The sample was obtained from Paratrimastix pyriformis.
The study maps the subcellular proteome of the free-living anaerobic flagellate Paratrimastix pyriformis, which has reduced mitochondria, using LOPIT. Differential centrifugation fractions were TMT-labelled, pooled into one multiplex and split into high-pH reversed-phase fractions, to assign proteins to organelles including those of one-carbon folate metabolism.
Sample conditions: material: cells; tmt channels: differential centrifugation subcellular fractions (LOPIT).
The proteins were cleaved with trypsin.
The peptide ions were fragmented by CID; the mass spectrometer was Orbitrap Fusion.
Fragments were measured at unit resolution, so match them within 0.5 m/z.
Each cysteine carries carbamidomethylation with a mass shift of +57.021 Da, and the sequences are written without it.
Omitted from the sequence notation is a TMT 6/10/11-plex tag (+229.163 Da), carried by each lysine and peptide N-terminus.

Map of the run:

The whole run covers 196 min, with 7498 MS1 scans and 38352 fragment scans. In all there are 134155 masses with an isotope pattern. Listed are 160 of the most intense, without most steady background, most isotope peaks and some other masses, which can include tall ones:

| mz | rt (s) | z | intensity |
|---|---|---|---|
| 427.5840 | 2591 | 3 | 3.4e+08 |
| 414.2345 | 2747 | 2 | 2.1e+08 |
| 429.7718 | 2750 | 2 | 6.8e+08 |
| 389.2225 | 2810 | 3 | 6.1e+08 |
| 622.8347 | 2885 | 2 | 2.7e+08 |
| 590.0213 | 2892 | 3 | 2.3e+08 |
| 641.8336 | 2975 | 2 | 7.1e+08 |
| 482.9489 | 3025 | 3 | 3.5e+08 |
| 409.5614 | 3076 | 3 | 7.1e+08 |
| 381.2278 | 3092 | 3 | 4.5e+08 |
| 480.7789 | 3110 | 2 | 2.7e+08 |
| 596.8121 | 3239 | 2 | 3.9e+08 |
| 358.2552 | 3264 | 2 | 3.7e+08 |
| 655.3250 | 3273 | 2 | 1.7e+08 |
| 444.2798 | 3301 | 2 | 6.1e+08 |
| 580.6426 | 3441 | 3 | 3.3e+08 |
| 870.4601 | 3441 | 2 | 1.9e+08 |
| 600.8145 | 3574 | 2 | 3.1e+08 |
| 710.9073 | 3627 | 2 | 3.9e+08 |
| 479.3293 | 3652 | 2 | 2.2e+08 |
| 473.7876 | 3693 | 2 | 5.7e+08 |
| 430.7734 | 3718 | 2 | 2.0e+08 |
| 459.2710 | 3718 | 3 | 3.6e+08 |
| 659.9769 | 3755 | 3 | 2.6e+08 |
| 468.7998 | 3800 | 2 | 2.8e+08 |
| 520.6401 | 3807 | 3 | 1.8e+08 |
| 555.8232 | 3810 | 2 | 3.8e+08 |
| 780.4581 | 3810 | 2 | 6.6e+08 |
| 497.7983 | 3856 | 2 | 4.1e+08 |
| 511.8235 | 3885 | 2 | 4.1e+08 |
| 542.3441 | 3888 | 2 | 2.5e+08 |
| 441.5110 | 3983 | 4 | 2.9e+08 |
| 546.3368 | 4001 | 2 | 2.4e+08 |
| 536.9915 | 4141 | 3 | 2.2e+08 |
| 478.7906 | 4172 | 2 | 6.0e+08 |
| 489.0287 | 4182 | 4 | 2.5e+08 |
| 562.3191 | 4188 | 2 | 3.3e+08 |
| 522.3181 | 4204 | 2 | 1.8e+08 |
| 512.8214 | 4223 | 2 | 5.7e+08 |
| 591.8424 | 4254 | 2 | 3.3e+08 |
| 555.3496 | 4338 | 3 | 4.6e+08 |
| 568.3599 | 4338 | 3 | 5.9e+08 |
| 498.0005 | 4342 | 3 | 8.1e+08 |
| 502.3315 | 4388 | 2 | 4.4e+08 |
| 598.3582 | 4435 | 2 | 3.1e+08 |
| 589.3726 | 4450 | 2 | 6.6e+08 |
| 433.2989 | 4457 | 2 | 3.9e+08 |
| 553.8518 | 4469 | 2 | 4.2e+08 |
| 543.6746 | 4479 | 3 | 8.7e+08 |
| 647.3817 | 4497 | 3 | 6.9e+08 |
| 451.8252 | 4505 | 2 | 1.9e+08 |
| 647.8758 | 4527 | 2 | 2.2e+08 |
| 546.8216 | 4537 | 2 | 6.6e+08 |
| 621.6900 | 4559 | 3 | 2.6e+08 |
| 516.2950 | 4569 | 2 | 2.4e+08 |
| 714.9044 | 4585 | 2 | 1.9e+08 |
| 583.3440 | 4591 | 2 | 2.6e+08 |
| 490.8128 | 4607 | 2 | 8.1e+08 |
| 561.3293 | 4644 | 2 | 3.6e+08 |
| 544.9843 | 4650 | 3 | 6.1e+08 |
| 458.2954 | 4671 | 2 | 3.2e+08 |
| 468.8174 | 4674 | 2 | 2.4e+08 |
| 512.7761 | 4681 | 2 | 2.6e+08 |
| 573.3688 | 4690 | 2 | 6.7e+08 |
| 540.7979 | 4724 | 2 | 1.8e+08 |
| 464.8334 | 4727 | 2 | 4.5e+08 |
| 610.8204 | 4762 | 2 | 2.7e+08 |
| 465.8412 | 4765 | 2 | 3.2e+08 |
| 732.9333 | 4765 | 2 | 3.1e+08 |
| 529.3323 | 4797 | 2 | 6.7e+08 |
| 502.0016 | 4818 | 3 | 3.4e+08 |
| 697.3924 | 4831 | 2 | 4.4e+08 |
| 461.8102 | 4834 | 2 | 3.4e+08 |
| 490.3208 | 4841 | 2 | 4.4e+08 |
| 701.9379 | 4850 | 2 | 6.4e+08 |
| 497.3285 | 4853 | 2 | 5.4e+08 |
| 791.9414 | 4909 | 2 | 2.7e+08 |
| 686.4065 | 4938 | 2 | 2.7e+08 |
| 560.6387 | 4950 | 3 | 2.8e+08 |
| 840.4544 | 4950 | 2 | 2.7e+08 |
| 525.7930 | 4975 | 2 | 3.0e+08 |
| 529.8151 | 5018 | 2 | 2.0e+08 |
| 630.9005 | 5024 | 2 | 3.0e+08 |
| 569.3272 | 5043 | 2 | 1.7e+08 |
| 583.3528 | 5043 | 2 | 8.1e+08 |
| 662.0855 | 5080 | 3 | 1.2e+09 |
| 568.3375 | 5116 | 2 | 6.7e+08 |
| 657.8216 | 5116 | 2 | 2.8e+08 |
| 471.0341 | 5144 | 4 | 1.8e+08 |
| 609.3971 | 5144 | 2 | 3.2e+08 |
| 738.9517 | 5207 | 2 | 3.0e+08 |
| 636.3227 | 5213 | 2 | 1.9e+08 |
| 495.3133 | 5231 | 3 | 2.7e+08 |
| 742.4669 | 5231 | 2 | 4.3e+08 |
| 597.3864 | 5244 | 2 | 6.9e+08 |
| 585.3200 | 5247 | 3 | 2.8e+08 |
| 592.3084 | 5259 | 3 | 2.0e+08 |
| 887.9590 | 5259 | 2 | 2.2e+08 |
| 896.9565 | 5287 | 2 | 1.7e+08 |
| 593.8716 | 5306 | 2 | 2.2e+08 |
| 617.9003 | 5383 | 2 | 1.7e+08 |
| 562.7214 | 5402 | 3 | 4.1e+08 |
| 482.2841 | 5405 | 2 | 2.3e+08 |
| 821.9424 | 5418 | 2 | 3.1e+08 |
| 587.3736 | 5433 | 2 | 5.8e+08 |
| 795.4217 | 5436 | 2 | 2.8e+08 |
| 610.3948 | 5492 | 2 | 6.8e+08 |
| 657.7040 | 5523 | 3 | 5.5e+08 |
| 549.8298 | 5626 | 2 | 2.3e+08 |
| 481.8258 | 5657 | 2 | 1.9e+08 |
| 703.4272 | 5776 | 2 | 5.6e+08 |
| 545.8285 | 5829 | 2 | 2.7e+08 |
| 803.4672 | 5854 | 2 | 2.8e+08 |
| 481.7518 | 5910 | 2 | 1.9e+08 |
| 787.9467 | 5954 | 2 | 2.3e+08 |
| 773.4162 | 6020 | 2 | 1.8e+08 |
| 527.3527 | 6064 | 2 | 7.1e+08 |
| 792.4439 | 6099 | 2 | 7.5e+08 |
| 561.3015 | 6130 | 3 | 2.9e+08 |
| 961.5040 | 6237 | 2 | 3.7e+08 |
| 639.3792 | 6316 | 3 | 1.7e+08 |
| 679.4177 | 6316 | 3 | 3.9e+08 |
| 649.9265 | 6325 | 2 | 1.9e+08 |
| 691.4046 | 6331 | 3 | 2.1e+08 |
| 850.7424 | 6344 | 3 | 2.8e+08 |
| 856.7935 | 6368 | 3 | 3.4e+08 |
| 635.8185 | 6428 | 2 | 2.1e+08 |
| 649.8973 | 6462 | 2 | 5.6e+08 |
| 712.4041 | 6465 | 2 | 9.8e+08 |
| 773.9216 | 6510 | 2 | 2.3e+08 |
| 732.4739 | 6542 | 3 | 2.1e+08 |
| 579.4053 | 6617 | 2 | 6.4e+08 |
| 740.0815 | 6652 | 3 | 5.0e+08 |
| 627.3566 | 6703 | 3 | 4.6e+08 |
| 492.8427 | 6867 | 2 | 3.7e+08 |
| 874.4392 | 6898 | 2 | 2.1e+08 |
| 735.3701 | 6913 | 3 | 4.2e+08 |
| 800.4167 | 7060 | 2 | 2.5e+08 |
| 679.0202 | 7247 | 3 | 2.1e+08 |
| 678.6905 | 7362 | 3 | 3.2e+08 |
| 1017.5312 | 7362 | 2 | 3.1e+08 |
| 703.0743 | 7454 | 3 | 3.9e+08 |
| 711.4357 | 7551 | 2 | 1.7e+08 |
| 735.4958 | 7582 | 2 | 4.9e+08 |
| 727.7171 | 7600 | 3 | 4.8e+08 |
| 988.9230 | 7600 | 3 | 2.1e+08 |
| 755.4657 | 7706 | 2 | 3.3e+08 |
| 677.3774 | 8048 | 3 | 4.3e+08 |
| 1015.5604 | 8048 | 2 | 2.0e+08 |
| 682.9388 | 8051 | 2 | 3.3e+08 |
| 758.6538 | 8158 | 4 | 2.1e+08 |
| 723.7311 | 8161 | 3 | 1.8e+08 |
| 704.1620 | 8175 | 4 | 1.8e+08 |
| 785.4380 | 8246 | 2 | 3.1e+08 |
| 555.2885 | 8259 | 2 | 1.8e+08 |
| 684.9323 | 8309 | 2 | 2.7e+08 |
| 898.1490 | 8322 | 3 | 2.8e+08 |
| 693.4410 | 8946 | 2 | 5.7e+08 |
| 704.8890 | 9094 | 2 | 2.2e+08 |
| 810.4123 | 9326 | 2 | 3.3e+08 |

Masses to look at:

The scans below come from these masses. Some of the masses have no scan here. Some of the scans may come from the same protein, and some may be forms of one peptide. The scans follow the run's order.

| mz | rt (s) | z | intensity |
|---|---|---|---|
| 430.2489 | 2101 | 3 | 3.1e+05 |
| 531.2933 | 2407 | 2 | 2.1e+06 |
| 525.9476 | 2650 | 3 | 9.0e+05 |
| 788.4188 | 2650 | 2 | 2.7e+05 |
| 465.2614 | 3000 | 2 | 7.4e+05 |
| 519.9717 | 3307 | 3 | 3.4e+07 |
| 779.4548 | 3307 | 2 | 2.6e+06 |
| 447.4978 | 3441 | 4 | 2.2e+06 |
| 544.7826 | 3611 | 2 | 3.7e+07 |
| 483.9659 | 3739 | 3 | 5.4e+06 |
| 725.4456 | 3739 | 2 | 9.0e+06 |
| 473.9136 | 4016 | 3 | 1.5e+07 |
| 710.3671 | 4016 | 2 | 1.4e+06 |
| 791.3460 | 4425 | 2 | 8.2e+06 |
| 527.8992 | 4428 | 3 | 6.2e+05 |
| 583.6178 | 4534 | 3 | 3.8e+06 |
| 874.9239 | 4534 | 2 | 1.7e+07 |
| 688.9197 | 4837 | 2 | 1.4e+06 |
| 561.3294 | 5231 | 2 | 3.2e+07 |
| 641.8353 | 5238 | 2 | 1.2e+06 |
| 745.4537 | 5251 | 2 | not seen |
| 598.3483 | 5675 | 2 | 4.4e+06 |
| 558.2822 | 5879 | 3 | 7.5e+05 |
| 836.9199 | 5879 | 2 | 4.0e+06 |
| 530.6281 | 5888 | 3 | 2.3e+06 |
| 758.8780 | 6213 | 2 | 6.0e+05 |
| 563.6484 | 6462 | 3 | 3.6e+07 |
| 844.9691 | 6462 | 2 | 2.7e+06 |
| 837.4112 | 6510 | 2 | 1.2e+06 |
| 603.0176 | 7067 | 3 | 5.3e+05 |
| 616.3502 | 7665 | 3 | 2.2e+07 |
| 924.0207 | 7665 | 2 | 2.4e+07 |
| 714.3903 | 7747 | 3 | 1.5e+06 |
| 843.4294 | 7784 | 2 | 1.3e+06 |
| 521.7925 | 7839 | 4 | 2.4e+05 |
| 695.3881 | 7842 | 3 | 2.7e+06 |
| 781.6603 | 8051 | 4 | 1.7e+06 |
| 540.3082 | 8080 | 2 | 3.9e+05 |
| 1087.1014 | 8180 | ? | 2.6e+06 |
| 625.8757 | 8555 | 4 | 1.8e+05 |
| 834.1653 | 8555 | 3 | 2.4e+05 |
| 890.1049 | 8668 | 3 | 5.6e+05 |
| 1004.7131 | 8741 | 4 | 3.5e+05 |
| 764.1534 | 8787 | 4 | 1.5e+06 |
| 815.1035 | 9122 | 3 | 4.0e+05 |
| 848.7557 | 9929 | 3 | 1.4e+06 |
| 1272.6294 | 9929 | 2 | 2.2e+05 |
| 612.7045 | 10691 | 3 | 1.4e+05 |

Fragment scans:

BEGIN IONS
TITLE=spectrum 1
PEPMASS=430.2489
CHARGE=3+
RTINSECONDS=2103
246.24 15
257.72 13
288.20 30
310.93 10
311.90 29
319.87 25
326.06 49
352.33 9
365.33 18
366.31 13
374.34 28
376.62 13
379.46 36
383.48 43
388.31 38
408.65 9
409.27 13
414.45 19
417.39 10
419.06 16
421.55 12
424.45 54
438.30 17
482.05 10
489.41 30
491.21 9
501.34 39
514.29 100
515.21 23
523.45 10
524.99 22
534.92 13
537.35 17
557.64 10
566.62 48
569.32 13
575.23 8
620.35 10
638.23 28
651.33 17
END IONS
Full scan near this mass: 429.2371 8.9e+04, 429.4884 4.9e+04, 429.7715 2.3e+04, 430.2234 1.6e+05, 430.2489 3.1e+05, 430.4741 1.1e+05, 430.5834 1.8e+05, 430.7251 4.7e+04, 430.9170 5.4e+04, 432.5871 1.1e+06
Ranked matches:
* AHVTHPELR: confident, 99%
Peak identities: 514.29 = y4; 424.45 = precursor-H2O(3+); 326.06 = y5(2+); 501.34 = b7(2+); 388.31 = b5(2+); 379.46 = b5-H2O(2+); 288.20 = y2; 319.87 = b4(2+); 515.21 = y4+i; 651.33 = y5; 438.30 = b2; 537.35 = b3; 376.62 = y6(2+); 257.72 = y4(2+); 620.35 = b4-H2O; 417.39 = y3 or y7-H2O(2+)

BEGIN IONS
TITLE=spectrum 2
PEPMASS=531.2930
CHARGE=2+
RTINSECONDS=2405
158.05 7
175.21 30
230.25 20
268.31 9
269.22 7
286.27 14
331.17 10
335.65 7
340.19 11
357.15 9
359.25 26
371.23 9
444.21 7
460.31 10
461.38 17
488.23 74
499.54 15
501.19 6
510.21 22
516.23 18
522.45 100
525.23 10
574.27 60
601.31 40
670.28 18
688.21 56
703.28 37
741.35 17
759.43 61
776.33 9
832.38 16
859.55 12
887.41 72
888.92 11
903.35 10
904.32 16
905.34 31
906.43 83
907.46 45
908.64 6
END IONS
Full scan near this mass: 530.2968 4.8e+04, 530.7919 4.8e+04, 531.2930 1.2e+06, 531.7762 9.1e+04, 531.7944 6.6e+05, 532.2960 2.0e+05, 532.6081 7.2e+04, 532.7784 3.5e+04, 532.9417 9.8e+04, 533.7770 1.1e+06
Ranked matches:
* EEISAQR: confident, 99%
Peak identities: 522.45 = precursor-H2O(2+); 488.23 = b2; 887.41 = b6; 759.43 = b5; 574.27 = y5; 688.21 = b4; 601.31 = b3; 703.28 = y6; 175.21 = y1; 359.25 = b1; 670.28 = b4-H2O; 741.35 = b5-H2O; 461.38 = y4; 286.27 = y2-NH3; 331.17 = a1; 460.31 = a2; 357.15 = y3-NH3; 158.05 = y1-NH3; 444.21 = y4-NH3

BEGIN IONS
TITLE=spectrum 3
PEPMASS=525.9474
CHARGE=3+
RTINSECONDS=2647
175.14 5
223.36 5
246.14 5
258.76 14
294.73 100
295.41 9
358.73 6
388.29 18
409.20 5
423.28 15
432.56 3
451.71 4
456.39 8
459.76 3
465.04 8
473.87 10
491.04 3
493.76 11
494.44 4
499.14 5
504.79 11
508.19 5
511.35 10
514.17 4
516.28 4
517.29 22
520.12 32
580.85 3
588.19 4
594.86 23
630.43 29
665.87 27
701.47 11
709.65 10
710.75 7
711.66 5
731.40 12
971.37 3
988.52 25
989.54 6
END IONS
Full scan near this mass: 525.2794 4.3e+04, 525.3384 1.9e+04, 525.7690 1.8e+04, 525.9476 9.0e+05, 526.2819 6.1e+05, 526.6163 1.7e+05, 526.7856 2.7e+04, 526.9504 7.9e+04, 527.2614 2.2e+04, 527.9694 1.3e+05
Ranked matches:
* RSDQETLEAAAR: confident, 99%
Peak identities: 294.73 = b3(2+); 520.12 = precursor-H2O(3+); 630.43 = y6 or b9(2+); 665.87 = b10(2+); 988.52 = y9; 594.86 = b8(2+); 517.29 = y5; 388.29 = y4; 423.28 = b5(2+); 731.40 = y7; 701.47 = b11(2+); 473.87 = b6(2+); 456.39 = b2-NH3; 358.73 = b4(2+); 989.54 = y9+i; 246.14 = y2; 175.14 = y1; 588.19 = b3

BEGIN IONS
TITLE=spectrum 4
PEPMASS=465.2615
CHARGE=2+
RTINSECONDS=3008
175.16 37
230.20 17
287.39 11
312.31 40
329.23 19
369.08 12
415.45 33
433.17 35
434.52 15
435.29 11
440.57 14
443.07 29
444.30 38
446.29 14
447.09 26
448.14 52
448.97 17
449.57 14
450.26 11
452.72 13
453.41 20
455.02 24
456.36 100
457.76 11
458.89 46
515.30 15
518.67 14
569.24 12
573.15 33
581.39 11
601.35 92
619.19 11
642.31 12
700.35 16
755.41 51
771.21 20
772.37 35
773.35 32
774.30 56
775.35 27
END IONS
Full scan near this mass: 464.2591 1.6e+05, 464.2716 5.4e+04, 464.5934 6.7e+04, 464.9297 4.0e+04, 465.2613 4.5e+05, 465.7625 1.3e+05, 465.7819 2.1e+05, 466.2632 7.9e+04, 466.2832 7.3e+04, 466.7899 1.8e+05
Ranked matches:
* GAGWPGR: unlikely, 25%
Peak identities: 456.36 = precursor-H2O(2+); 601.35 = b4; 755.41 = b6; 175.16 = y1; 329.23 = y3; 515.30 = y4

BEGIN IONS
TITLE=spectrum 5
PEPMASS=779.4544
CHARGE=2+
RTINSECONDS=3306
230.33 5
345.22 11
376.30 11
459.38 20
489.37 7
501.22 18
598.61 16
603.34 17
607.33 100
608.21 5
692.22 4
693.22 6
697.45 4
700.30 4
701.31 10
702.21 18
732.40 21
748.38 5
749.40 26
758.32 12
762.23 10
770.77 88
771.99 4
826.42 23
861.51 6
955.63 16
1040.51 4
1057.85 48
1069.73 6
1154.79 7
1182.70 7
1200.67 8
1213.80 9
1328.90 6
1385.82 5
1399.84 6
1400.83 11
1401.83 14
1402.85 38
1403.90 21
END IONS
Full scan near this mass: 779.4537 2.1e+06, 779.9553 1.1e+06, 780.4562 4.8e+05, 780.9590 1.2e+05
Ranked matches:
* DRPVEENLK: confident, 99%
Peak identities: 607.33 = y8(2+); 770.77 = precursor-H2O(2+); 1057.85 = y7; 826.42 = b5; 732.40 = y4; 501.22 = b2; 603.34 = y3; 955.63 = b6; 598.61 = b3 or y8-H2O(2+); 376.30 = y1; 345.22 = b1; 1213.80 = y8; 1154.79 = a8; 1182.70 = b8; 489.37 = y2; 1069.73 = b7; 861.51 = y5; 1040.51 = y7-NH3; 697.45 = b4

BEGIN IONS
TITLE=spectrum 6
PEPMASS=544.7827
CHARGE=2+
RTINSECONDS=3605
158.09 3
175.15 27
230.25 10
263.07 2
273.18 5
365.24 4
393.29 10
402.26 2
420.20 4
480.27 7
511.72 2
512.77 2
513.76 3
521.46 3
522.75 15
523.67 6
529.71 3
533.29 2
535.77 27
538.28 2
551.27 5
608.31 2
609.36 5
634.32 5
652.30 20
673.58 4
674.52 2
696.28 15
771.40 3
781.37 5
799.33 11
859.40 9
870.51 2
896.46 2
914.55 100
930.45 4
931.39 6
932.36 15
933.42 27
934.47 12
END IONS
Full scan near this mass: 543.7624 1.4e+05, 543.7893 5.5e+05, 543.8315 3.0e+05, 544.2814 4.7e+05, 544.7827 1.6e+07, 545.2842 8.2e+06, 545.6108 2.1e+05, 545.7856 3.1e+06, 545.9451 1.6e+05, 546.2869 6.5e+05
Ranked matches:
* YSATFDR: confident, 99%
Peak identities: 914.55 = b6; 535.77 = precursor-H2O(2+); 175.15 = y1; 652.30 = b4; 696.28 = y6; 799.33 = b5; 393.29 = b1; 480.27 = b2; 551.27 = b3; 273.18 = y2-NH3; 781.37 = b5-H2O; 634.32 = b4-H2O; 609.36 = y5; 365.24 = a1; 420.20 = y3-NH3; 158.09 = y1-NH3; 771.40 = a5; 896.46 = b6-H2O; 538.28 = y4; 533.29 = b3-H2O

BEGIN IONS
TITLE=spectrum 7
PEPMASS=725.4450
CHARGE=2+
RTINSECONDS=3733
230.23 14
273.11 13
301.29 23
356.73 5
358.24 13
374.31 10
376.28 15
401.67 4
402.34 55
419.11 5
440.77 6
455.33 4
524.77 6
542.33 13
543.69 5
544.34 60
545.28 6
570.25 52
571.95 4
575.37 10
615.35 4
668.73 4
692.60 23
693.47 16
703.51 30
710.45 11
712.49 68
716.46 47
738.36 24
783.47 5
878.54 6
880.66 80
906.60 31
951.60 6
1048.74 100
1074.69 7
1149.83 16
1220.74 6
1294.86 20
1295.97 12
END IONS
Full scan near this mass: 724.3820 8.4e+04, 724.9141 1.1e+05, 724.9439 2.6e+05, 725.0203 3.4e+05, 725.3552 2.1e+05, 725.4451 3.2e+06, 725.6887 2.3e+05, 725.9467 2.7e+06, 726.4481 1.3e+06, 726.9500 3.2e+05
Ranked matches:
* ATPAPAPAPAK: confident, 99%
Peak identities: 1048.74 = y9; 880.66 = y7; 712.49 = y5; 544.34 = y3; 402.34 = b2; 570.25 = b4; 716.46 = precursor-H2O(2+); 906.60 = b8; 738.36 = b6; 301.29 = b1; 1149.83 = y10; 376.28 = y1; 358.24 = y1-H2O; 542.33 = a4; 710.45 = a6; 374.31 = a2; 575.37 = y10(2+); 1074.69 = b10; 951.60 = y8; 545.28 = y3+i; 440.77 = y7(2+); 878.54 = a8; 524.77 = y9(2+); 356.73 = y5(2+); 783.47 = y6; 615.35 = y4

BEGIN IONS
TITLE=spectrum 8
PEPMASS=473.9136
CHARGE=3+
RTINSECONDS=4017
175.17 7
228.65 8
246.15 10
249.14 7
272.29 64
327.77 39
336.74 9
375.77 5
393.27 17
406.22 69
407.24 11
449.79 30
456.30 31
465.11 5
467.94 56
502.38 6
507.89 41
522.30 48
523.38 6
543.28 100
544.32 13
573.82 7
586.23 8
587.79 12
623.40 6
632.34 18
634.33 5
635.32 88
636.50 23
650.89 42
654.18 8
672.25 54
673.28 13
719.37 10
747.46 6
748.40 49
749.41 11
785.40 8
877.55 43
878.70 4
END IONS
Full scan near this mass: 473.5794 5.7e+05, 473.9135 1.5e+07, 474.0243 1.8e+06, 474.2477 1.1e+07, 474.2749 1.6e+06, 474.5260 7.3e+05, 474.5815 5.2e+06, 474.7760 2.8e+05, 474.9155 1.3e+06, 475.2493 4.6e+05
Ranked matches:
* YELLEHCAR: confident, 99%
Peak identities: 543.28 = y4; 635.32 = b3; 406.22 = y3; 272.29 = y4(2+); 467.94 = precursor-H2O(3+); 672.25 = y5; 748.40 = b4; 522.30 = b2; 877.55 = b5; 507.89 = b6(2+); 449.79 = y7(2+); 636.50 = b3+i; 393.27 = b1; 544.32 = y4+i; 673.28 = y5+i; 587.79 = b7(2+); 749.41 = b4+i; 407.24 = y3+i; 246.15 = y2; 336.74 = y5(2+); 785.40 = y6; 175.17 = y1; 623.40 = b8(2+); 523.38 = b2+i; 878.70 = b5+i

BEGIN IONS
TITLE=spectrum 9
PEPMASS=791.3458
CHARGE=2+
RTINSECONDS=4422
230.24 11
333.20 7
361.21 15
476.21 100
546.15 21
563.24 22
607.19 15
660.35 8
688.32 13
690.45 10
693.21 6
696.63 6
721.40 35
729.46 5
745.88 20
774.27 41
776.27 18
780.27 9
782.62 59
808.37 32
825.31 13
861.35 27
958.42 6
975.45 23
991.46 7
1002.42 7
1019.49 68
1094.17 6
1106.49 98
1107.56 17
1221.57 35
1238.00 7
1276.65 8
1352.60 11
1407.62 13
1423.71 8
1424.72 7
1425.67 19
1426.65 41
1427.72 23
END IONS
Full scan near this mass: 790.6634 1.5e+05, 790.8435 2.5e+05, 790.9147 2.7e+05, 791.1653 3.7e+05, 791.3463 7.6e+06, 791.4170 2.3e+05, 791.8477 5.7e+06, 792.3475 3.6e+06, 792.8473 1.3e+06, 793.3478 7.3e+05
Ranked matches:
* MDMNSPNPCMR: confident, 99%
Peak identities: 476.21 = b2; 1106.49 = y9; 1019.49 = b7; 782.62 = precursor-H2O(2+); 774.27 = y6; 721.40 = b4; 1221.57 = y10; 808.37 = b5; 861.35 = y7; 975.45 = y8; 563.24 = y4; 546.15 = y4-NH3; 1107.56 = y9+i; 361.21 = b1; 607.19 = b3; 1407.62 = b10; 780.27 = a5; 660.35 = y5-NH3; 1276.65 = b9; 991.46 = a7; 1002.42 = b7-NH3; 333.20 = a1; 693.21 = a4; 958.42 = y8-NH3

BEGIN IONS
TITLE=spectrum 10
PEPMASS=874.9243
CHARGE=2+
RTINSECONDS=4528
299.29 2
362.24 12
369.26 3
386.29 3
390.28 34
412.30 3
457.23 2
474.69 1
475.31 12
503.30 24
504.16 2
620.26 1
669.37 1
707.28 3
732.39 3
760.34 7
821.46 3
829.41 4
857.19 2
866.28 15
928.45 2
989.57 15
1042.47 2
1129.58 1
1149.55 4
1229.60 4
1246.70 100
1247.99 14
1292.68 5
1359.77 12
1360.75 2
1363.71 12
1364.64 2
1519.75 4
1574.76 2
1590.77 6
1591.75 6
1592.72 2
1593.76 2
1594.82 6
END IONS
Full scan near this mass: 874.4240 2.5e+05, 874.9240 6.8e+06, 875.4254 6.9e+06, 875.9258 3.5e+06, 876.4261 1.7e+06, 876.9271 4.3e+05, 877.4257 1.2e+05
Ranked matches:
* CIPCPANSYAPNR: confident, 99%
Peak identities: 1246.70 = y11; 390.28 = b1; 503.30 = b2; 866.28 = precursor-H2O(2+); 989.57 = y9; 1359.77 = y12; 475.31 = a2; 1363.71 = b10; 362.24 = a1; 760.34 = b4; 1292.68 = b9; 1229.60 = y11-NH3; 1149.55 = y10; 829.41 = a5; 821.46 = y7; 386.29 = y3; 732.39 = a4; 369.26 = y3-NH3; 707.28 = y6; 1042.47 = b7; 457.23 = y4; 928.45 = b6; 1574.76 = b12; 504.16 = b2+i; 1360.75 = y12+i; 1364.64 = b10+i; 1129.58 = b8

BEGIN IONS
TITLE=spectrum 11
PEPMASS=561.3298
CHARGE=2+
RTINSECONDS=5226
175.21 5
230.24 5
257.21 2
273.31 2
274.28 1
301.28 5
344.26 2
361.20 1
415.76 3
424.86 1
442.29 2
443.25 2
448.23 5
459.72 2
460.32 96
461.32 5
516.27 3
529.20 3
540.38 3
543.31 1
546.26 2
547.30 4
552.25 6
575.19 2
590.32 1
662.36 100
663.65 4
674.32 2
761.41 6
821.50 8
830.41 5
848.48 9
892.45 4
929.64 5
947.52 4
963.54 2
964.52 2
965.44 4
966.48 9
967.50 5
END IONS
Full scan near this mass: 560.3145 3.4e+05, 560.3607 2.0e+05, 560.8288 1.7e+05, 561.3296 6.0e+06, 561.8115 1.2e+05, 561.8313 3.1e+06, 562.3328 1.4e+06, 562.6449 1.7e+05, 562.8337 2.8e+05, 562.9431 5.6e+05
Ranked matches:
* AFVDVSVR: confident, 99%
Peak identities: 662.36 = b4; 460.32 = y4; 848.48 = b6; 821.50 = y7; 761.41 = b5; 830.41 = b6-H2O; 461.32 = y4+i; 929.64 = b7-H2O; 301.28 = b1; 448.23 = b2; 175.21 = y1; 547.30 = b3; 947.52 = b7; 529.20 = b3-H2O; 442.29 = y4-H2O; 674.32 = y6; 273.31 = a1; 361.20 = y3

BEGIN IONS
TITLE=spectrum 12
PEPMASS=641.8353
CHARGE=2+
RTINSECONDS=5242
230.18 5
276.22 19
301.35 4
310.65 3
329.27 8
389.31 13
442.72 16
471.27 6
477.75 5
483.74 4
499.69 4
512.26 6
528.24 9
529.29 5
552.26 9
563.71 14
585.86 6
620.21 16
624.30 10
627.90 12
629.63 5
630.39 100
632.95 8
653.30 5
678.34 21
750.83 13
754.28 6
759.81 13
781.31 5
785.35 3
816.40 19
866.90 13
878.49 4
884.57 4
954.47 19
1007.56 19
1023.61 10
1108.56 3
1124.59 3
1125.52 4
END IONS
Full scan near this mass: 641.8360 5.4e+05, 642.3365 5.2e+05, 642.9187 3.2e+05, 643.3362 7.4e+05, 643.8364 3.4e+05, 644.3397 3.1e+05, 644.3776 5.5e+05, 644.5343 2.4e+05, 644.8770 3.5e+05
Ranked matches:
* GIEWYETR: probable, 90%
Peak identities: 1007.56 = b6; 276.22 = y2; 632.95 = precursor-H2O(2+); 512.26 = b3-NH3; 754.28 = y5; 878.49 = b5; 1108.56 = b7

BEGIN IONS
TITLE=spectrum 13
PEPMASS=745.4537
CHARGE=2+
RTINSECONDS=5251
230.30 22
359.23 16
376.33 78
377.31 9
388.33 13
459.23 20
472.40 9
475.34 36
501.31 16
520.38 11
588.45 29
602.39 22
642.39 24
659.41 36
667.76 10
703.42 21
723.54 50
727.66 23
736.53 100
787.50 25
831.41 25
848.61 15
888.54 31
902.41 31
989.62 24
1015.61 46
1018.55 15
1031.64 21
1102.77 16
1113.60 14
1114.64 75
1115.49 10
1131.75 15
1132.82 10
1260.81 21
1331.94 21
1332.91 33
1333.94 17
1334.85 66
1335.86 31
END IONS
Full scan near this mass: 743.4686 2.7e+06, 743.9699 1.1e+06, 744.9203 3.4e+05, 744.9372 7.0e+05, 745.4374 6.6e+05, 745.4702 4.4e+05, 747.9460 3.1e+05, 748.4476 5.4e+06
Ranked matches:
* ELGLVTQSGK: probable, 95%
Peak identities: 736.53 = precursor-H2O(2+); 376.33 = y1; 1114.64 = b9; 723.54 = b5-H2O; 831.41 = y6-NH3; 642.39 = b4; 359.23 = b1; 501.31 = a3; 1018.55 = y8; 848.61 = y6; 1131.75 = y9; 1113.60 = y9-H2O; 520.38 = y3; 1132.82 = y9+i; 1115.49 = b9+i; 472.40 = b2; 377.31 = y1+i

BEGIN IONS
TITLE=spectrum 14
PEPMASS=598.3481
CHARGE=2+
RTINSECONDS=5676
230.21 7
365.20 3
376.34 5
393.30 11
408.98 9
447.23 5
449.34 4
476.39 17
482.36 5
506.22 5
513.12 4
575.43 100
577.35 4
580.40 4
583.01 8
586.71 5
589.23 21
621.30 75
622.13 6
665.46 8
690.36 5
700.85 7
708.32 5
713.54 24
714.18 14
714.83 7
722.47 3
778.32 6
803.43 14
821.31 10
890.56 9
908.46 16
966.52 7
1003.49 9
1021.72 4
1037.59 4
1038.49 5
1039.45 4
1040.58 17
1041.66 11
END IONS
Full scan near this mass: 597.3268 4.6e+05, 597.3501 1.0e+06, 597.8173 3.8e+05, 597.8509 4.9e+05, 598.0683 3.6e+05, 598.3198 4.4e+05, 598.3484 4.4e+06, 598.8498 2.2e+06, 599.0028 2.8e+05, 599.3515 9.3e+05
Ranked matches:
* YIDSLSIR: confident, 99%
Peak identities: 575.43 = y5; 621.30 = b3; 589.23 = precursor-H2O(2+); 908.46 = b6; 803.43 = y7; 393.30 = b1; 821.31 = b5; 1003.49 = b7-H2O; 890.56 = b6-H2O; 622.13 = b3+i; 708.32 = b4; 506.22 = b2; 1021.72 = b7; 365.20 = a1

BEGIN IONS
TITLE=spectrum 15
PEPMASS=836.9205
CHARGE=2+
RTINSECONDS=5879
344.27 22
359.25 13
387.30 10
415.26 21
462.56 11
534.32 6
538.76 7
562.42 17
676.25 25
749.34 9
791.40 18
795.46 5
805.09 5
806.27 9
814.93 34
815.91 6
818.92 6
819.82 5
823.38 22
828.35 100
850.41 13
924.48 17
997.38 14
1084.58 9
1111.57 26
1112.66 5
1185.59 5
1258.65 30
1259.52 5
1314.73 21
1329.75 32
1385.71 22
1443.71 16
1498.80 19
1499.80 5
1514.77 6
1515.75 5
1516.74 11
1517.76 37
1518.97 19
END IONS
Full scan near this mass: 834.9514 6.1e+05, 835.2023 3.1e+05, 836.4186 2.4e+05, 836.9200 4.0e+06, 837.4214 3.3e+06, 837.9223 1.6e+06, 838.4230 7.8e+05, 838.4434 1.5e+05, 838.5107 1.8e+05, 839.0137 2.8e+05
Ranked matches:
* NAFNFTCTEAIR: confident, 99%
Peak identities: 828.35 = precursor-H2O(2+); 1329.75 = y11; 1258.65 = y10; 1111.57 = y9; 676.25 = b4; 823.38 = b5; 1385.71 = b10; 344.27 = b1; 1314.73 = b9; 415.26 = b2; 1498.80 = b11; 562.42 = b3; 924.48 = b6; 997.38 = y8; 850.41 = y7; 359.25 = y3; 387.30 = a2; 1084.58 = b7; 749.34 = y6; 534.32 = a3; 795.46 = a5; 1185.59 = b8; 1259.52 = y10+i; 1499.80 = b11+i; 1112.66 = y9+i

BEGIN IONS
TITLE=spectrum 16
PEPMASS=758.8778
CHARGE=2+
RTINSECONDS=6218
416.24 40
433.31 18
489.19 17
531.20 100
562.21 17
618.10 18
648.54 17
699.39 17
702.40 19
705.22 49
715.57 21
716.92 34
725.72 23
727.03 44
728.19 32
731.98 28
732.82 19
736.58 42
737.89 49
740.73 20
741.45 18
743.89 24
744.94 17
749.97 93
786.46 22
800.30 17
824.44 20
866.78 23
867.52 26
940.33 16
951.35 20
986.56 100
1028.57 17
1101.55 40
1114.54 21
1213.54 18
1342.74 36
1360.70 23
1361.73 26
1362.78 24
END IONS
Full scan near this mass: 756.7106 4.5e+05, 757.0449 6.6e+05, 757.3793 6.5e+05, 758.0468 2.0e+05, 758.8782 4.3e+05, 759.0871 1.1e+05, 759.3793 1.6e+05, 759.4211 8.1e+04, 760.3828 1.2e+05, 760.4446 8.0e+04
Ranked matches:
* ADDSVFSYVER: confident, 98%
Peak identities: 531.20 = b3; 986.56 = y8; 749.97 = precursor-H2O(2+); 1101.55 = y9; 416.24 = b2; 1342.74 = b10; 1114.54 = b8; 951.35 = b7; 618.10 = b4; 1213.54 = b9; 699.39 = b5-H2O; 800.30 = y6

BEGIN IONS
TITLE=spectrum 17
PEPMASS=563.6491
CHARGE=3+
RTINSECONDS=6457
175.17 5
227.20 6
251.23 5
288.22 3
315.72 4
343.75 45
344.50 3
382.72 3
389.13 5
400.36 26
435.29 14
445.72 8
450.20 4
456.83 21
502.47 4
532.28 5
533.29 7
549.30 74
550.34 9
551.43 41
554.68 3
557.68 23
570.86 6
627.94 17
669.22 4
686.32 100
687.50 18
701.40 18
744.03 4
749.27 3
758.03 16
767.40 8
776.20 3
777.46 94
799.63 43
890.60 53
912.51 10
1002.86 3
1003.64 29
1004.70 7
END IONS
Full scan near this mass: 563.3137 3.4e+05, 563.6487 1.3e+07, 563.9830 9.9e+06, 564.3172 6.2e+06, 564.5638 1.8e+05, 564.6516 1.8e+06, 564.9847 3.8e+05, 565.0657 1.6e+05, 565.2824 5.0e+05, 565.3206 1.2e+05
Ranked matches:
* GYTPEILHNFIR: confident, 99%
Peak identities: 686.32 = y5; 777.46 = b5; 549.30 = y4; 890.60 = b6; 343.75 = y5(2+); 799.63 = y6; 551.43 = b3; 1003.64 = b7; 400.36 = y6(2+); 557.68 = precursor-H2O(3+); 456.83 = y7(2+); 687.50 = y5+i; 701.40 = b10(2+); 627.94 = b9(2+); 758.03 = b11(2+); 435.29 = y3; 912.51 = y7; 550.34 = y4+i; 445.72 = b6(2+); 1004.70 = b7+i; 533.29 = b3-H2O; 570.86 = b8(2+); 175.17 = y1; 532.28 = y4-NH3; 450.20 = b2; 502.47 = b7(2+); 288.22 = y2

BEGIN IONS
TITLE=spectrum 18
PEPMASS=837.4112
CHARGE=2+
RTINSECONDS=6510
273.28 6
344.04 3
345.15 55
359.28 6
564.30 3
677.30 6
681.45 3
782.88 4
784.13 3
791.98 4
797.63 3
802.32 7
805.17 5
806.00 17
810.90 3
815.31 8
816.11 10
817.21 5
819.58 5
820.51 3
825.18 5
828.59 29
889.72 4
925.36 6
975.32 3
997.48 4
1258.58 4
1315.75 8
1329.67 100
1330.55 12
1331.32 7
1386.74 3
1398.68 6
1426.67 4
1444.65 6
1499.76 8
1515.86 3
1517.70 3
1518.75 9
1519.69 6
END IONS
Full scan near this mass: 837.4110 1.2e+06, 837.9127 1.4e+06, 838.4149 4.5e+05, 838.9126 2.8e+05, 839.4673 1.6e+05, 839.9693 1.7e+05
Against scan 15, this peptide measures about 0.98 Da heavier. Shared peaks include that scan's y3, y8, y10 and y11.
Ranked matches:
* N[Deamidated]AFNFTCTEAIR: probable, 95%
Peak identities: 1329.67 = y11; 345.15 = b1; 828.59 = precursor-H2O(2+); 1330.55 = y11+i; 1315.75 = b9; 1499.76 = b11; 925.36 = b6; 677.30 = b4; 359.28 = y3; 1258.58 = y10; 997.48 = y8; 1386.74 = b10

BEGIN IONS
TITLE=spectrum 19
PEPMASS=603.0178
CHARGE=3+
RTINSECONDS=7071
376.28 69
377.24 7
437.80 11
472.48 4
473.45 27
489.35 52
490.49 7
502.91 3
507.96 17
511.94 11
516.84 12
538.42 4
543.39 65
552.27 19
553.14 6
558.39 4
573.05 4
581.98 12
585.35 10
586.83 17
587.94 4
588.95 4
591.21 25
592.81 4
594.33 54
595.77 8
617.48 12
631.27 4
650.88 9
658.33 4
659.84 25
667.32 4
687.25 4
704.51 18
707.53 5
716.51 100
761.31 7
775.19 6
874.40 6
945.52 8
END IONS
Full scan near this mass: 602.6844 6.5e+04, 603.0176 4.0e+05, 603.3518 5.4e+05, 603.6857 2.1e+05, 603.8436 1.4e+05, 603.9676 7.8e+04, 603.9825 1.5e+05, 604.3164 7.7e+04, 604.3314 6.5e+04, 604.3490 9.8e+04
Ranked matches:
* FSPEALASASQLK: confident, 99%
Peak identities: 376.28 = y1; 543.39 = b9-H2O(2+) or b3-H2O; 489.35 = y2; 473.45 = b7(2+); 659.84 = b11(2+); 552.27 = b9(2+); 704.51 = y4; 507.96 = b8-H2O(2+); 586.83 = b10-H2O(2+); 516.84 = b8(2+); 617.48 = y3; 437.80 = b6(2+); 650.88 = b11-H2O(2+); 595.77 = b10(2+); 945.52 = b7; 377.24 = b1; 761.31 = b5; 490.49 = y2+i; 874.40 = b6

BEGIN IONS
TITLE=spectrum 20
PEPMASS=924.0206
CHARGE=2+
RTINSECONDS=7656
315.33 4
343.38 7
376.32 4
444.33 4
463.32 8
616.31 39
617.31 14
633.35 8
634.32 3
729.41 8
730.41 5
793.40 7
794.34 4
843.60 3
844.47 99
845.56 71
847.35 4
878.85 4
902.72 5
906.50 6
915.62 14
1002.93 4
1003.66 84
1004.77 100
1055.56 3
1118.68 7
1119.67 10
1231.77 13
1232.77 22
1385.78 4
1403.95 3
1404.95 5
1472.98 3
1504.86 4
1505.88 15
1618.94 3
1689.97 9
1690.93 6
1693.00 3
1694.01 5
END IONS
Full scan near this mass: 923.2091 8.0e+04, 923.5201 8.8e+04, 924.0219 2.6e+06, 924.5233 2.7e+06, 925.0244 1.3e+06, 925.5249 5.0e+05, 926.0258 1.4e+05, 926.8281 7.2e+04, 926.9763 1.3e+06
Ranked matches:
* ITGDIDPLCGLSK: confident, 99%
Peak identities: 844.47 = b6; 1003.66 = y7; 616.31 = b4; 617.31 = b4+i; 1231.77 = y9; 463.32 = y2; 729.41 = b5; 633.35 = y4; 1118.68 = y8; 793.40 = y5; 343.38 = b1; 906.50 = y6; 730.41 = b5+i; 376.32 = y1; 1504.86 = y12; 444.33 = b2; 794.34 = y5+i; 315.33 = a1; 1385.78 = y11-H2O; 634.32 = y4+i; 1403.95 = y11

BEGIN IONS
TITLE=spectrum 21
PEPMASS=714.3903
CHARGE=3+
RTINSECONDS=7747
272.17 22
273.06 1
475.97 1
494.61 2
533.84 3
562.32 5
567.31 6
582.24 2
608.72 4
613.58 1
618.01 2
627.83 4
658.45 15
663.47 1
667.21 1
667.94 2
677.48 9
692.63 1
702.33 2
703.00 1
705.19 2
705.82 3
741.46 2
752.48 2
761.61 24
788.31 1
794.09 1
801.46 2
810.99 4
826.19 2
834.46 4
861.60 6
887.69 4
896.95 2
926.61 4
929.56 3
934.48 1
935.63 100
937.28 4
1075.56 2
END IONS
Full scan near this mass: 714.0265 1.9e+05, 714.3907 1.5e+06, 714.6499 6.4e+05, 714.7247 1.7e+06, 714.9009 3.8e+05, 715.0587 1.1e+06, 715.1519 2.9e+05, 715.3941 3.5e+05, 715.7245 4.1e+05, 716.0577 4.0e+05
Ranked matches:
* VIFLVQHGMVAGWSDPR: confident, 99%
Peak identities: 935.63 = b15(2+); 272.17 = y2; 677.48 = b10(2+); 567.31 = y15(3+); 562.32 = b8(2+); 627.83 = b9(2+); 926.61 = b15-H2O(2+); 834.46 = b13(2+); 533.84 = b7(2+); 929.56 = b6

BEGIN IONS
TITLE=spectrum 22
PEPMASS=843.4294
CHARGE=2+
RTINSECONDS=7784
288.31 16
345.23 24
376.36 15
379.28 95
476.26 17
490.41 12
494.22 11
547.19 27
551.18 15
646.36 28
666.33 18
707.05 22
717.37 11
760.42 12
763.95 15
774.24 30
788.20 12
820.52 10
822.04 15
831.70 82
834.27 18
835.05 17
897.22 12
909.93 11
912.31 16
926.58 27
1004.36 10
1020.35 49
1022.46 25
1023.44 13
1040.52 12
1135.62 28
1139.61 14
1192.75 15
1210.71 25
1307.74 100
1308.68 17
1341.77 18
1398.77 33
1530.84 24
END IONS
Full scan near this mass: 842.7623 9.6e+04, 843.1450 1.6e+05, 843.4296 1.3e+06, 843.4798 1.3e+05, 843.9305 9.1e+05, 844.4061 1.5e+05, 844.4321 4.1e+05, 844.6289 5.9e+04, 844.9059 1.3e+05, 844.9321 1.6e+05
Ranked matches: unidentified

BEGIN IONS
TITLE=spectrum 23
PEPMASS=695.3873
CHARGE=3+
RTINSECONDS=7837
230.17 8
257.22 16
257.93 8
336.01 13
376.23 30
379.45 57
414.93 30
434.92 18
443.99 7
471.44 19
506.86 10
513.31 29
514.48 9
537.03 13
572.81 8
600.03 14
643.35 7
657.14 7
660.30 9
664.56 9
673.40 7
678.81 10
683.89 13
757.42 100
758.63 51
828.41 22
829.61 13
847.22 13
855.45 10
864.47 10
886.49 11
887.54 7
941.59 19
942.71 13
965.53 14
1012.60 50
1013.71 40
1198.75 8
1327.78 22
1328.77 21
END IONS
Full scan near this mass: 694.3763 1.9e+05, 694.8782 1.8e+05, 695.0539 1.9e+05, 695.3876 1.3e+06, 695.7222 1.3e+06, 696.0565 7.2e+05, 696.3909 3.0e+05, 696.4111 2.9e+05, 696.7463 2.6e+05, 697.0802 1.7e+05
Ranked matches:
* QWVNALAWEPFHK: confident, 99%
Peak identities: 757.42 = y4 or b4; 379.45 = y4(2+) or b4(2+); 1012.60 = b7; 1013.71 = b7+i; 376.23 = y1; 414.93 = b5(2+); 513.31 = y2; 828.41 = b5; 1327.78 = y9 or b9; 941.59 = b6; 471.44 = b6(2+); 257.22 = y2(2+); 600.03 = b8(2+); 537.03 = y6(2+); 942.71 = b6+i; 886.49 = y5; 506.86 = b7(2+); 514.48 = y2+i; 660.30 = y3; 664.56 = y9(2+) or b9(2+); 572.81 = y7(2+); 1198.75 = b8; 443.99 = y5(2+); 887.54 = y5+i

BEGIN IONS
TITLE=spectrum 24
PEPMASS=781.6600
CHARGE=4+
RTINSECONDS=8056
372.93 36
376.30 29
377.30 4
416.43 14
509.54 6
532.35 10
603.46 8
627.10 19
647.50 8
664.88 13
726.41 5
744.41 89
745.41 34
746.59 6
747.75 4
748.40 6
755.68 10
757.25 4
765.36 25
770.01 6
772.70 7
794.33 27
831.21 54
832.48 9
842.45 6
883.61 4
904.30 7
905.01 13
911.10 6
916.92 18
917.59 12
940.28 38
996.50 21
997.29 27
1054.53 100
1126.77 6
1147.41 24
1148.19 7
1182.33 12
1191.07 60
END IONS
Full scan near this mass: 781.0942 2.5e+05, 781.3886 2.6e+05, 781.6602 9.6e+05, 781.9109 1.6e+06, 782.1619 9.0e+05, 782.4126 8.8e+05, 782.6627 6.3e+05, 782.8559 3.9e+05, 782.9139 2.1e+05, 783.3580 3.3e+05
Ranked matches:
* QLQQDLPGHADEVFALDWSPDGVK: probable, 90%
Peak identities: 1054.53 = b17(2+); 744.41 = y5; 1191.07 = b19(2+); 831.21 = b13(2+); 940.28 = b15(2+); 372.93 = y5(2+); 745.41 = y5+i; 376.30 = y1; 1147.41 = b18(2+); 996.50 = b16(2+); 416.43 = y6(2+); 532.35 = y3; 647.50 = y4; 842.45 = b5; 726.41 = y5-H2O; 377.30 = y1+i

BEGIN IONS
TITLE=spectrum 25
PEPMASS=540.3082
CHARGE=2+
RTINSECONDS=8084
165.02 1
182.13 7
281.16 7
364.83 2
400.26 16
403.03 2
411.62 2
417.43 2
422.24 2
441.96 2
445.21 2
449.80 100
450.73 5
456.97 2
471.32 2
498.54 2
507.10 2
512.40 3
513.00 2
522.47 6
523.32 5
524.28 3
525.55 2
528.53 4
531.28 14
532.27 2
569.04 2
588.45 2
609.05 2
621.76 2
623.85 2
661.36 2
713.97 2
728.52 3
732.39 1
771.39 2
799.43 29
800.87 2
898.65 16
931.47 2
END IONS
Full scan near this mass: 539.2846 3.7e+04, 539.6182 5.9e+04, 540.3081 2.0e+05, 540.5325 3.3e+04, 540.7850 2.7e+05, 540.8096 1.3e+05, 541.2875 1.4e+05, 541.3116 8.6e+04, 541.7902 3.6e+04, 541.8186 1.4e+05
Ranked matches: not identified

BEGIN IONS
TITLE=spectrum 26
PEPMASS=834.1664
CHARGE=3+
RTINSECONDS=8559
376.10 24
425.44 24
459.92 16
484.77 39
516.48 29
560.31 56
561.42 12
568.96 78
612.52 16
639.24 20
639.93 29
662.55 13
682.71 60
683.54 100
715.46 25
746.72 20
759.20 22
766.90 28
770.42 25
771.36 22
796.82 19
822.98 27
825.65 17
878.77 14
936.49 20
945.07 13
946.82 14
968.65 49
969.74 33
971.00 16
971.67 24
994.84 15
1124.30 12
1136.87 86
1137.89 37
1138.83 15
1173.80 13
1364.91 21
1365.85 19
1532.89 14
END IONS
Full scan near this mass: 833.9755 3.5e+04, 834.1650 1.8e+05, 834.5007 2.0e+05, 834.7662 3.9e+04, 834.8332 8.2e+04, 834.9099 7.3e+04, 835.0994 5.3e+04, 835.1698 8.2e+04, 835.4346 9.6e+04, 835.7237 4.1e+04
Ranked matches:
* AAPPLAVSLDLSPAPTPIPSK: probable, 90%
Peak identities: 1136.87 = y9; 568.96 = y9(2+); 682.71 = b12(2+); 560.31 = y3; 968.65 = y7; 484.77 = y7(2+); 1137.89 = y9+i; 969.74 = y7+i; 766.90 = b14(2+); 770.42 = y5; 376.10 = y1; 425.44 = b7(2+); 1364.91 = b12; 936.49 = b8; 639.24 = b11(2+); 1365.85 = b12+i; 971.00 = b18(2+); 612.52 = y10(2+); 1532.89 = b14; 561.42 = y3+i

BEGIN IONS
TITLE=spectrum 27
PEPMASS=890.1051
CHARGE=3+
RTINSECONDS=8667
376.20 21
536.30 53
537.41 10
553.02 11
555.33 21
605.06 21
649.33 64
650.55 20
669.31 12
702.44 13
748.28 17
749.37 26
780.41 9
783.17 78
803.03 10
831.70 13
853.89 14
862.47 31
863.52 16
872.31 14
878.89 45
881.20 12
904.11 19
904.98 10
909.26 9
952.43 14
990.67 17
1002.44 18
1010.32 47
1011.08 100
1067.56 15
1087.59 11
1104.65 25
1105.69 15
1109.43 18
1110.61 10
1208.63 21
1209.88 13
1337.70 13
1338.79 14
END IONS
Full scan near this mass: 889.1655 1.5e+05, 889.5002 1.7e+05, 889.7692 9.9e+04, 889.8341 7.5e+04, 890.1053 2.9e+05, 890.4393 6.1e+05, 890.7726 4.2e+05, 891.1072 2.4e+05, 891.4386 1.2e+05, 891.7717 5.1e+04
Ranked matches:
* CDMICEAVENINQNVLCK: confident, 99%
Peak identities: 783.17 = b11(2+); 649.33 = y3; 536.30 = y2; 1010.32 = b15(2+); 862.47 = y5; 749.37 = b4; 1104.65 = y7; 1208.63 = b8; 555.33 = b7(2+); 376.20 = y1; 904.11 = b13(2+); 1109.43 = b7; 990.67 = y6; 863.52 = y5+i; 1105.69 = y7+i; 1338.79 = b9+i; 1337.70 = b9; 669.31 = b9(2+); 1087.59 = y7-NH3; 553.02 = y7(2+); 537.41 = y2+i; 1110.61 = b7+i; 909.26 = b5; 780.41 = y11(2+)

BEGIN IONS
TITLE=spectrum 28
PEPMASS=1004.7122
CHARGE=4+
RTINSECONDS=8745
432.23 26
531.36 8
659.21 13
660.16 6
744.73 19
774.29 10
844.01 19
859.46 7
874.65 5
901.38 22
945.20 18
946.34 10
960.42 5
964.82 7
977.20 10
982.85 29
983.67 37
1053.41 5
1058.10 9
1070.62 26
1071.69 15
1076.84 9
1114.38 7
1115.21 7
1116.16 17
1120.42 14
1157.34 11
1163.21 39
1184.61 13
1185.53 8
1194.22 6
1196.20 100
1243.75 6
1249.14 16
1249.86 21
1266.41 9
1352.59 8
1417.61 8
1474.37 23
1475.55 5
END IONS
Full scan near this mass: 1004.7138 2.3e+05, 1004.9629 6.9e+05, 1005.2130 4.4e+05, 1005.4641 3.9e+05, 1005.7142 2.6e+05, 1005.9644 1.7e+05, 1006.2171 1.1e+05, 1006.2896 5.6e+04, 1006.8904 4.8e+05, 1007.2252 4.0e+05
Ranked matches:
* LYDHLFM[Oxidation]HEDPNEVEDWLGDMNPNSLQVCPR: likely, 80%
* LYDHLFMHEDPNEVEDWLGDM[Oxidation]NPNSLQVCPR: unlikely, 5%
The doubt is over which residue is modified.
Peak identities (best match): 982.85 = b22(3+); 1070.62 = y9; 432.23 = y3; 901.38 = b20(3+); 844.01 = b18(3+); 945.20 = b21(3+) or y24-H2O(3+); 1249.14 = b29(3+); 1071.69 = y9+i; 659.21 = y5; 1184.61 = y10; 774.29 = b10(2+); 1058.10 = b15(2+); 531.36 = y4; 1185.53 = y10+i; 859.46 = y7; 660.16 = y5+i

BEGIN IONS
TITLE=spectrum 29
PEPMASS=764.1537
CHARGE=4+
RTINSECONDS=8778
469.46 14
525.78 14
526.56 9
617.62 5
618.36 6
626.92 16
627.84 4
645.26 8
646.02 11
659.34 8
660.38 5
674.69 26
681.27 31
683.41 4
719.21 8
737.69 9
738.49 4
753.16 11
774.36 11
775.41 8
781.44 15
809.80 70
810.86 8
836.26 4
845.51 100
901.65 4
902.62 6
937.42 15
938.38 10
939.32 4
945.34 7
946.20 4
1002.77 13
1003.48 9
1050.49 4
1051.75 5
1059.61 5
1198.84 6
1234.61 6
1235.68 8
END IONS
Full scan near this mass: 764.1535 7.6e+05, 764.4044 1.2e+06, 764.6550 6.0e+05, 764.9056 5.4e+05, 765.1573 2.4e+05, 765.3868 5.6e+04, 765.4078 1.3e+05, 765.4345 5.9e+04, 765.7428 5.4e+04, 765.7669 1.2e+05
Ranked matches:
* GETQEYIDSIAGSIAWLGHHPWK: probable, 90%
Peak identities: 809.80 = y12(2+); 681.27 = y9(2+); 626.92 = b9(2+); 937.42 = b6; 469.46 = b6(2+); 525.78 = b7(2+); 1002.77 = y16(2+); 774.36 = b5; 938.38 = b6+i; 737.69 = y10(2+); 645.26 = b4; 659.34 = y3; 945.34 = y15(2+); 1234.61 = b9-H2O; 1050.49 = b7; 901.65 = y14(2+)

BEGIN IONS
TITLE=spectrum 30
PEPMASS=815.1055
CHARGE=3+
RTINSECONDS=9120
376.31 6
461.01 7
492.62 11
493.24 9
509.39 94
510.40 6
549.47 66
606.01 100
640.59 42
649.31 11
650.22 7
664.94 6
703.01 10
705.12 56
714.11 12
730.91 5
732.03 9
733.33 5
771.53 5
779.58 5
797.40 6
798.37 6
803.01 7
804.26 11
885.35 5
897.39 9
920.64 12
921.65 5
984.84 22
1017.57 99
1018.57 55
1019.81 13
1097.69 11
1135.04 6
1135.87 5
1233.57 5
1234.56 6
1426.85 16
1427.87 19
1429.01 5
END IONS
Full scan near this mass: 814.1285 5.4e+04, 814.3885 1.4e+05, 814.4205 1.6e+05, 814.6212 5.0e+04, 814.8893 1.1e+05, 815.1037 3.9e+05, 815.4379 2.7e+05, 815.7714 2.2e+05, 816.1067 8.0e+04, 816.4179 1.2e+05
Ranked matches:
* LQEGLDVLLSEPPDYDAAIR: probable, 90%
Peak identities: 606.01 = b9(2+); 1017.57 = y9; 509.39 = y9(2+); 549.47 = b8(2+); 705.12 = b11-H2O(2+); 1018.57 = y9+i; 640.59 = b10-H2O(2+); 1426.85 = b11; 714.11 = b11(2+); 920.64 = y8; 1097.69 = b8; 649.31 = b10(2+); 461.01 = y8(2+); 664.94 = y12-H2O(2+); 1135.04 = b19(2+); 921.65 = y8+i; 1233.57 = y11

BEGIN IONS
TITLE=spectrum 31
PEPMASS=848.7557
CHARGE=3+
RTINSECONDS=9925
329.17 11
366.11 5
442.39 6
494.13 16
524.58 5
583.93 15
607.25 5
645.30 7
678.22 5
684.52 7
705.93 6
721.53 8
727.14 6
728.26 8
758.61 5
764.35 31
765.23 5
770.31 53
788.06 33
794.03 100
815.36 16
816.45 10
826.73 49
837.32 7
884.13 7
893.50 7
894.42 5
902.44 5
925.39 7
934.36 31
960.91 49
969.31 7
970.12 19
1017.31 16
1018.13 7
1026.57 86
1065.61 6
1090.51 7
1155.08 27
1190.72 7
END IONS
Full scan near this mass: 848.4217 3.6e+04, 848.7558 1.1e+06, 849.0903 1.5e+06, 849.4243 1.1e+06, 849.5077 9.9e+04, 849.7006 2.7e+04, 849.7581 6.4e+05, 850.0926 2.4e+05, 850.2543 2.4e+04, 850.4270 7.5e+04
Ranked matches:
* VCGVGISYTDEQINTAIQEAF: probable, 90%
Peak identities: 770.31 = b12(2+); 826.73 = b13(2+); 934.36 = b15(2+); 494.13 = y4; 815.36 = b6; 1017.31 = b17-H2O(2+) or b17-NH3(2+); 583.93 = b9(2+); 329.17 = b1; 816.45 = b6+i; 645.30 = b4; 893.50 = y8; 1090.51 = b18(2+); 705.93 = b11(2+); 1065.61 = b8; 902.44 = b7; 607.25 = y5; 678.22 = y6; 366.11 = y3

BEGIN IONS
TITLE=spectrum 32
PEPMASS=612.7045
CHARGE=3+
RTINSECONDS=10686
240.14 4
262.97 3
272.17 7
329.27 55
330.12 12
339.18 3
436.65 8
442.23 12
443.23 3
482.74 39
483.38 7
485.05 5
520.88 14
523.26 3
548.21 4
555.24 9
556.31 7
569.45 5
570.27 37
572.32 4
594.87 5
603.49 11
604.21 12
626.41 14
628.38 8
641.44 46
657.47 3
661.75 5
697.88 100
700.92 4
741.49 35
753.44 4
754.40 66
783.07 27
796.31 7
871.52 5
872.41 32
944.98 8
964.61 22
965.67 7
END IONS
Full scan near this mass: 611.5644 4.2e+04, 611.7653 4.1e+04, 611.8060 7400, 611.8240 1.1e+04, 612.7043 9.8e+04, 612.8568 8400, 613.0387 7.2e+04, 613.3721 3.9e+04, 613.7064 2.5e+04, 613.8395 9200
Ranked matches:
* VN[Deamidated]ALLMPAVAALLGPR: likely, 80%
Peak identities: 697.88 = b12(2+); 754.40 = y15(2+) or b13(2+); 329.27 = b1 or y3; 641.44 = b11(2+); 482.74 = y10(2+); 570.27 = b9(2+); 741.49 = b5; 872.41 = b6; 783.07 = b14(2+); 964.61 = y10; 626.41 = y6; 520.88 = b8(2+); 442.23 = y4; 555.24 = y5; 628.38 = b4; 965.67 = y10+i; 272.17 = y2; 443.23 = y4+i

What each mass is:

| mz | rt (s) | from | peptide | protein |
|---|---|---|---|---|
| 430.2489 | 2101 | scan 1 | AHVTHPELR | Ribosome biogenesis protein NSA2 (A0ABQ8UME6) |
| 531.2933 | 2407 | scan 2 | EEISAQR | glutamine--tRNA ligase (A0ABQ8URK0) |
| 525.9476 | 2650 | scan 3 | RSDQETLEAAAR | Ribosome biogenesis protein NSA2 (A0ABQ8UME6) |
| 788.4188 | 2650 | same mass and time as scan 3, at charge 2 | RSDQETLEAAAR | Ribosome biogenesis protein NSA2 (A0ABQ8UME6) |
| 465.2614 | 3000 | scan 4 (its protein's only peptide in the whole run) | GAGWPGR (only a guess) | Uncharacterized protein (A0ABQ8UL00), if the peptide is right (rests on one peptide) |
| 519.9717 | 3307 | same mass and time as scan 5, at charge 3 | DRPVEENLK | glutamine--tRNA ligase (A0ABQ8URK0) |
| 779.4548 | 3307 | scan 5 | DRPVEENLK | glutamine--tRNA ligase (A0ABQ8URK0) |
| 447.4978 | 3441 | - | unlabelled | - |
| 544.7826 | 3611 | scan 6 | YSATFDR | glutamine--tRNA ligase (A0ABQ8URK0) |
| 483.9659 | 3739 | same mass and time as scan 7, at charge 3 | ATPAPAPAPAK | glutamine--tRNA ligase (A0ABQ8URK0) |
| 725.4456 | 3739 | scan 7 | ATPAPAPAPAK | glutamine--tRNA ligase (A0ABQ8URK0) |
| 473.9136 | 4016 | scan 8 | YELLEHCAR | glutamine--tRNA ligase (A0ABQ8URK0) |
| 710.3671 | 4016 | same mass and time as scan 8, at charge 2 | YELLEHCAR | glutamine--tRNA ligase (A0ABQ8URK0) |
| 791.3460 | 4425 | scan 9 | MDMNSPNPCMR | glutamine--tRNA ligase (A0ABQ8URK0) |
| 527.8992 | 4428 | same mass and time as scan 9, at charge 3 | MDMNSPNPCMR | glutamine--tRNA ligase (A0ABQ8URK0) |
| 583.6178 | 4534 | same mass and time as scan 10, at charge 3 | CIPCPANSYAPNR | Leucine rich repeat domain protein (A0ABQ8V017) |
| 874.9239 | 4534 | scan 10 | CIPCPANSYAPNR | Leucine rich repeat domain protein (A0ABQ8V017) |
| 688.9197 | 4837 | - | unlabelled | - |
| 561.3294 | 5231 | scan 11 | AFVDVSVR | glutamine--tRNA ligase (A0ABQ8URK0) |
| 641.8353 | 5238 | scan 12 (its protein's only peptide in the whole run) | GIEWYETR | Zinc transporter (A0ABQ8UPB4) (rests on one peptide) |
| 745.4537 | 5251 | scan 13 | ELGLVTQSGK | Ribosome biogenesis protein NSA2 (A0ABQ8UME6) |
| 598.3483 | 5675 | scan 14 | YIDSLSIR | glutamine--tRNA ligase (A0ABQ8URK0) |
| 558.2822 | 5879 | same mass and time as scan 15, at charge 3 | NAFNFTCTEAIR | glutamine--tRNA ligase (A0ABQ8URK0) |
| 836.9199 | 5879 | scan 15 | NAFNFTCTEAIR | glutamine--tRNA ligase (A0ABQ8URK0) |
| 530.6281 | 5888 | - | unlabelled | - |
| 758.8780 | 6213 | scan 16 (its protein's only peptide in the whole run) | ADDSVFSYVER | Ethanolamine ammonia-lyase heavy chain (A0ABQ8UMZ9) (rests on one peptide) |
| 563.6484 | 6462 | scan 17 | GYTPEILHNFIR | glutamine--tRNA ligase (A0ABQ8URK0) |
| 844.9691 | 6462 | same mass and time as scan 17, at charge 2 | GYTPEILHNFIR | glutamine--tRNA ligase (A0ABQ8URK0) |
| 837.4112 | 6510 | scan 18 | N[Deamidated]AFNFTCTEAIR | glutamine--tRNA ligase (A0ABQ8URK0) |
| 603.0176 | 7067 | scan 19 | FSPEALASASQLK | Calponin-homology (CH) domain-containing protein (A0ABQ8UVR9) |
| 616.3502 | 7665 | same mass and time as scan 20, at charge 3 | ITGDIDPLCGLSK | Leucine rich repeat domain protein (A0ABQ8V017) |
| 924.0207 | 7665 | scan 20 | ITGDIDPLCGLSK | Leucine rich repeat domain protein (A0ABQ8V017) |
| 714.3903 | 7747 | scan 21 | VIFLVQHGMVAGWSDPR | glutamine--tRNA ligase (A0ABQ8URK0) |
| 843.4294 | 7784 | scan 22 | unlabelled | - |
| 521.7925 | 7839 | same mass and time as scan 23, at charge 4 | QWVNALAWEPFHK | Notchless protein (A0ABQ8UX47) |
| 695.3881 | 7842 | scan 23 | QWVNALAWEPFHK | Notchless protein (A0ABQ8UX47) |
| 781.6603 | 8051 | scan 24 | QLQQDLPGHADEVFALDWSPDGVK | Notchless protein (A0ABQ8UX47) |
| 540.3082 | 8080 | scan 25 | unlabelled | - |
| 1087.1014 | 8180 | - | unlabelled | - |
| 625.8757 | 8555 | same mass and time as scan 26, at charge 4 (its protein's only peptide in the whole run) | AAPPLAVSLDLSPAPTPIPSK | UAA transporter family (A0ABQ8UZJ9) (rests on one peptide) |
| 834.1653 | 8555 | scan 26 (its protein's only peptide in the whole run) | AAPPLAVSLDLSPAPTPIPSK | UAA transporter family (A0ABQ8UZJ9) (rests on one peptide) |
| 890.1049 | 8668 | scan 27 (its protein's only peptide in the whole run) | CDMICEAVENINQNVLCK | Adhesive plaque matrix protein (A0ABQ8ULY4) (rests on one peptide) |
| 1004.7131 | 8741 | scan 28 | LYDHLFM[Oxidation]HEDPNEVEDWLGDMNPNSLQVCPR (site uncertain) | glutamine--tRNA ligase (A0ABQ8URK0) |
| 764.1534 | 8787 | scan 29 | GETQEYIDSIAGSIAWLGHHPWK | glutamine--tRNA ligase (A0ABQ8URK0) |
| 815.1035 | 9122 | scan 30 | LQEGLDVLLSEPPDYDAAIR | Notchless protein (A0ABQ8UX47) |
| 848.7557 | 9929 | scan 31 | VCGVGISYTDEQINTAIQEAF | glutamine--tRNA ligase (A0ABQ8URK0) |
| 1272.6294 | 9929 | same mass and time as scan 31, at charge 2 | VCGVGISYTDEQINTAIQEAF | glutamine--tRNA ligase (A0ABQ8URK0) |
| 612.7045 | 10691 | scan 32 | VN[Deamidated]ALLMPAVAALLGPR (uncertain) | glutamine--tRNA ligase (A0ABQ8URK0), if the peptide is right |

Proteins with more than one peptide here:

- Scans 1, 3 and 13: 3 peptides of Ribosome biogenesis protein NSA2 (PAPYR_5619, A0ABQ8UME6). These scans cover residues 1273-1284, 1856-1864 and 1901-1910 of its 2323 residues.
- Scans 2, 5, 6, 7, 8, 9, 11, 14, 15, 17, 18, 21, 28, 29 and 31: 14 peptides of glutamine--tRNA ligase (PAPYR_2615, A0ABQ8URK0). These scans cover residues 48-55, 72-78, 84-104, 286-308, 340-346, 356-364, 385-395, 481-497, 508-519, 532-540, 622-633, 672-710 and 752-762 of its 764 residues. Scan 32 may belong here too.
- Scans 10 and 20: 2 peptides of Leucine rich repeat domain protein (PAPYR_1055, A0ABQ8V017). These scans cover residues 102-114 and 285-297 of its 412 residues.
- Scans 23, 24 and 30: 3 peptides of Notchless protein (PAPYR_284, A0ABQ8UX47). These scans cover residues 206-218, 442-465 and 771-790 of its 1087 residues.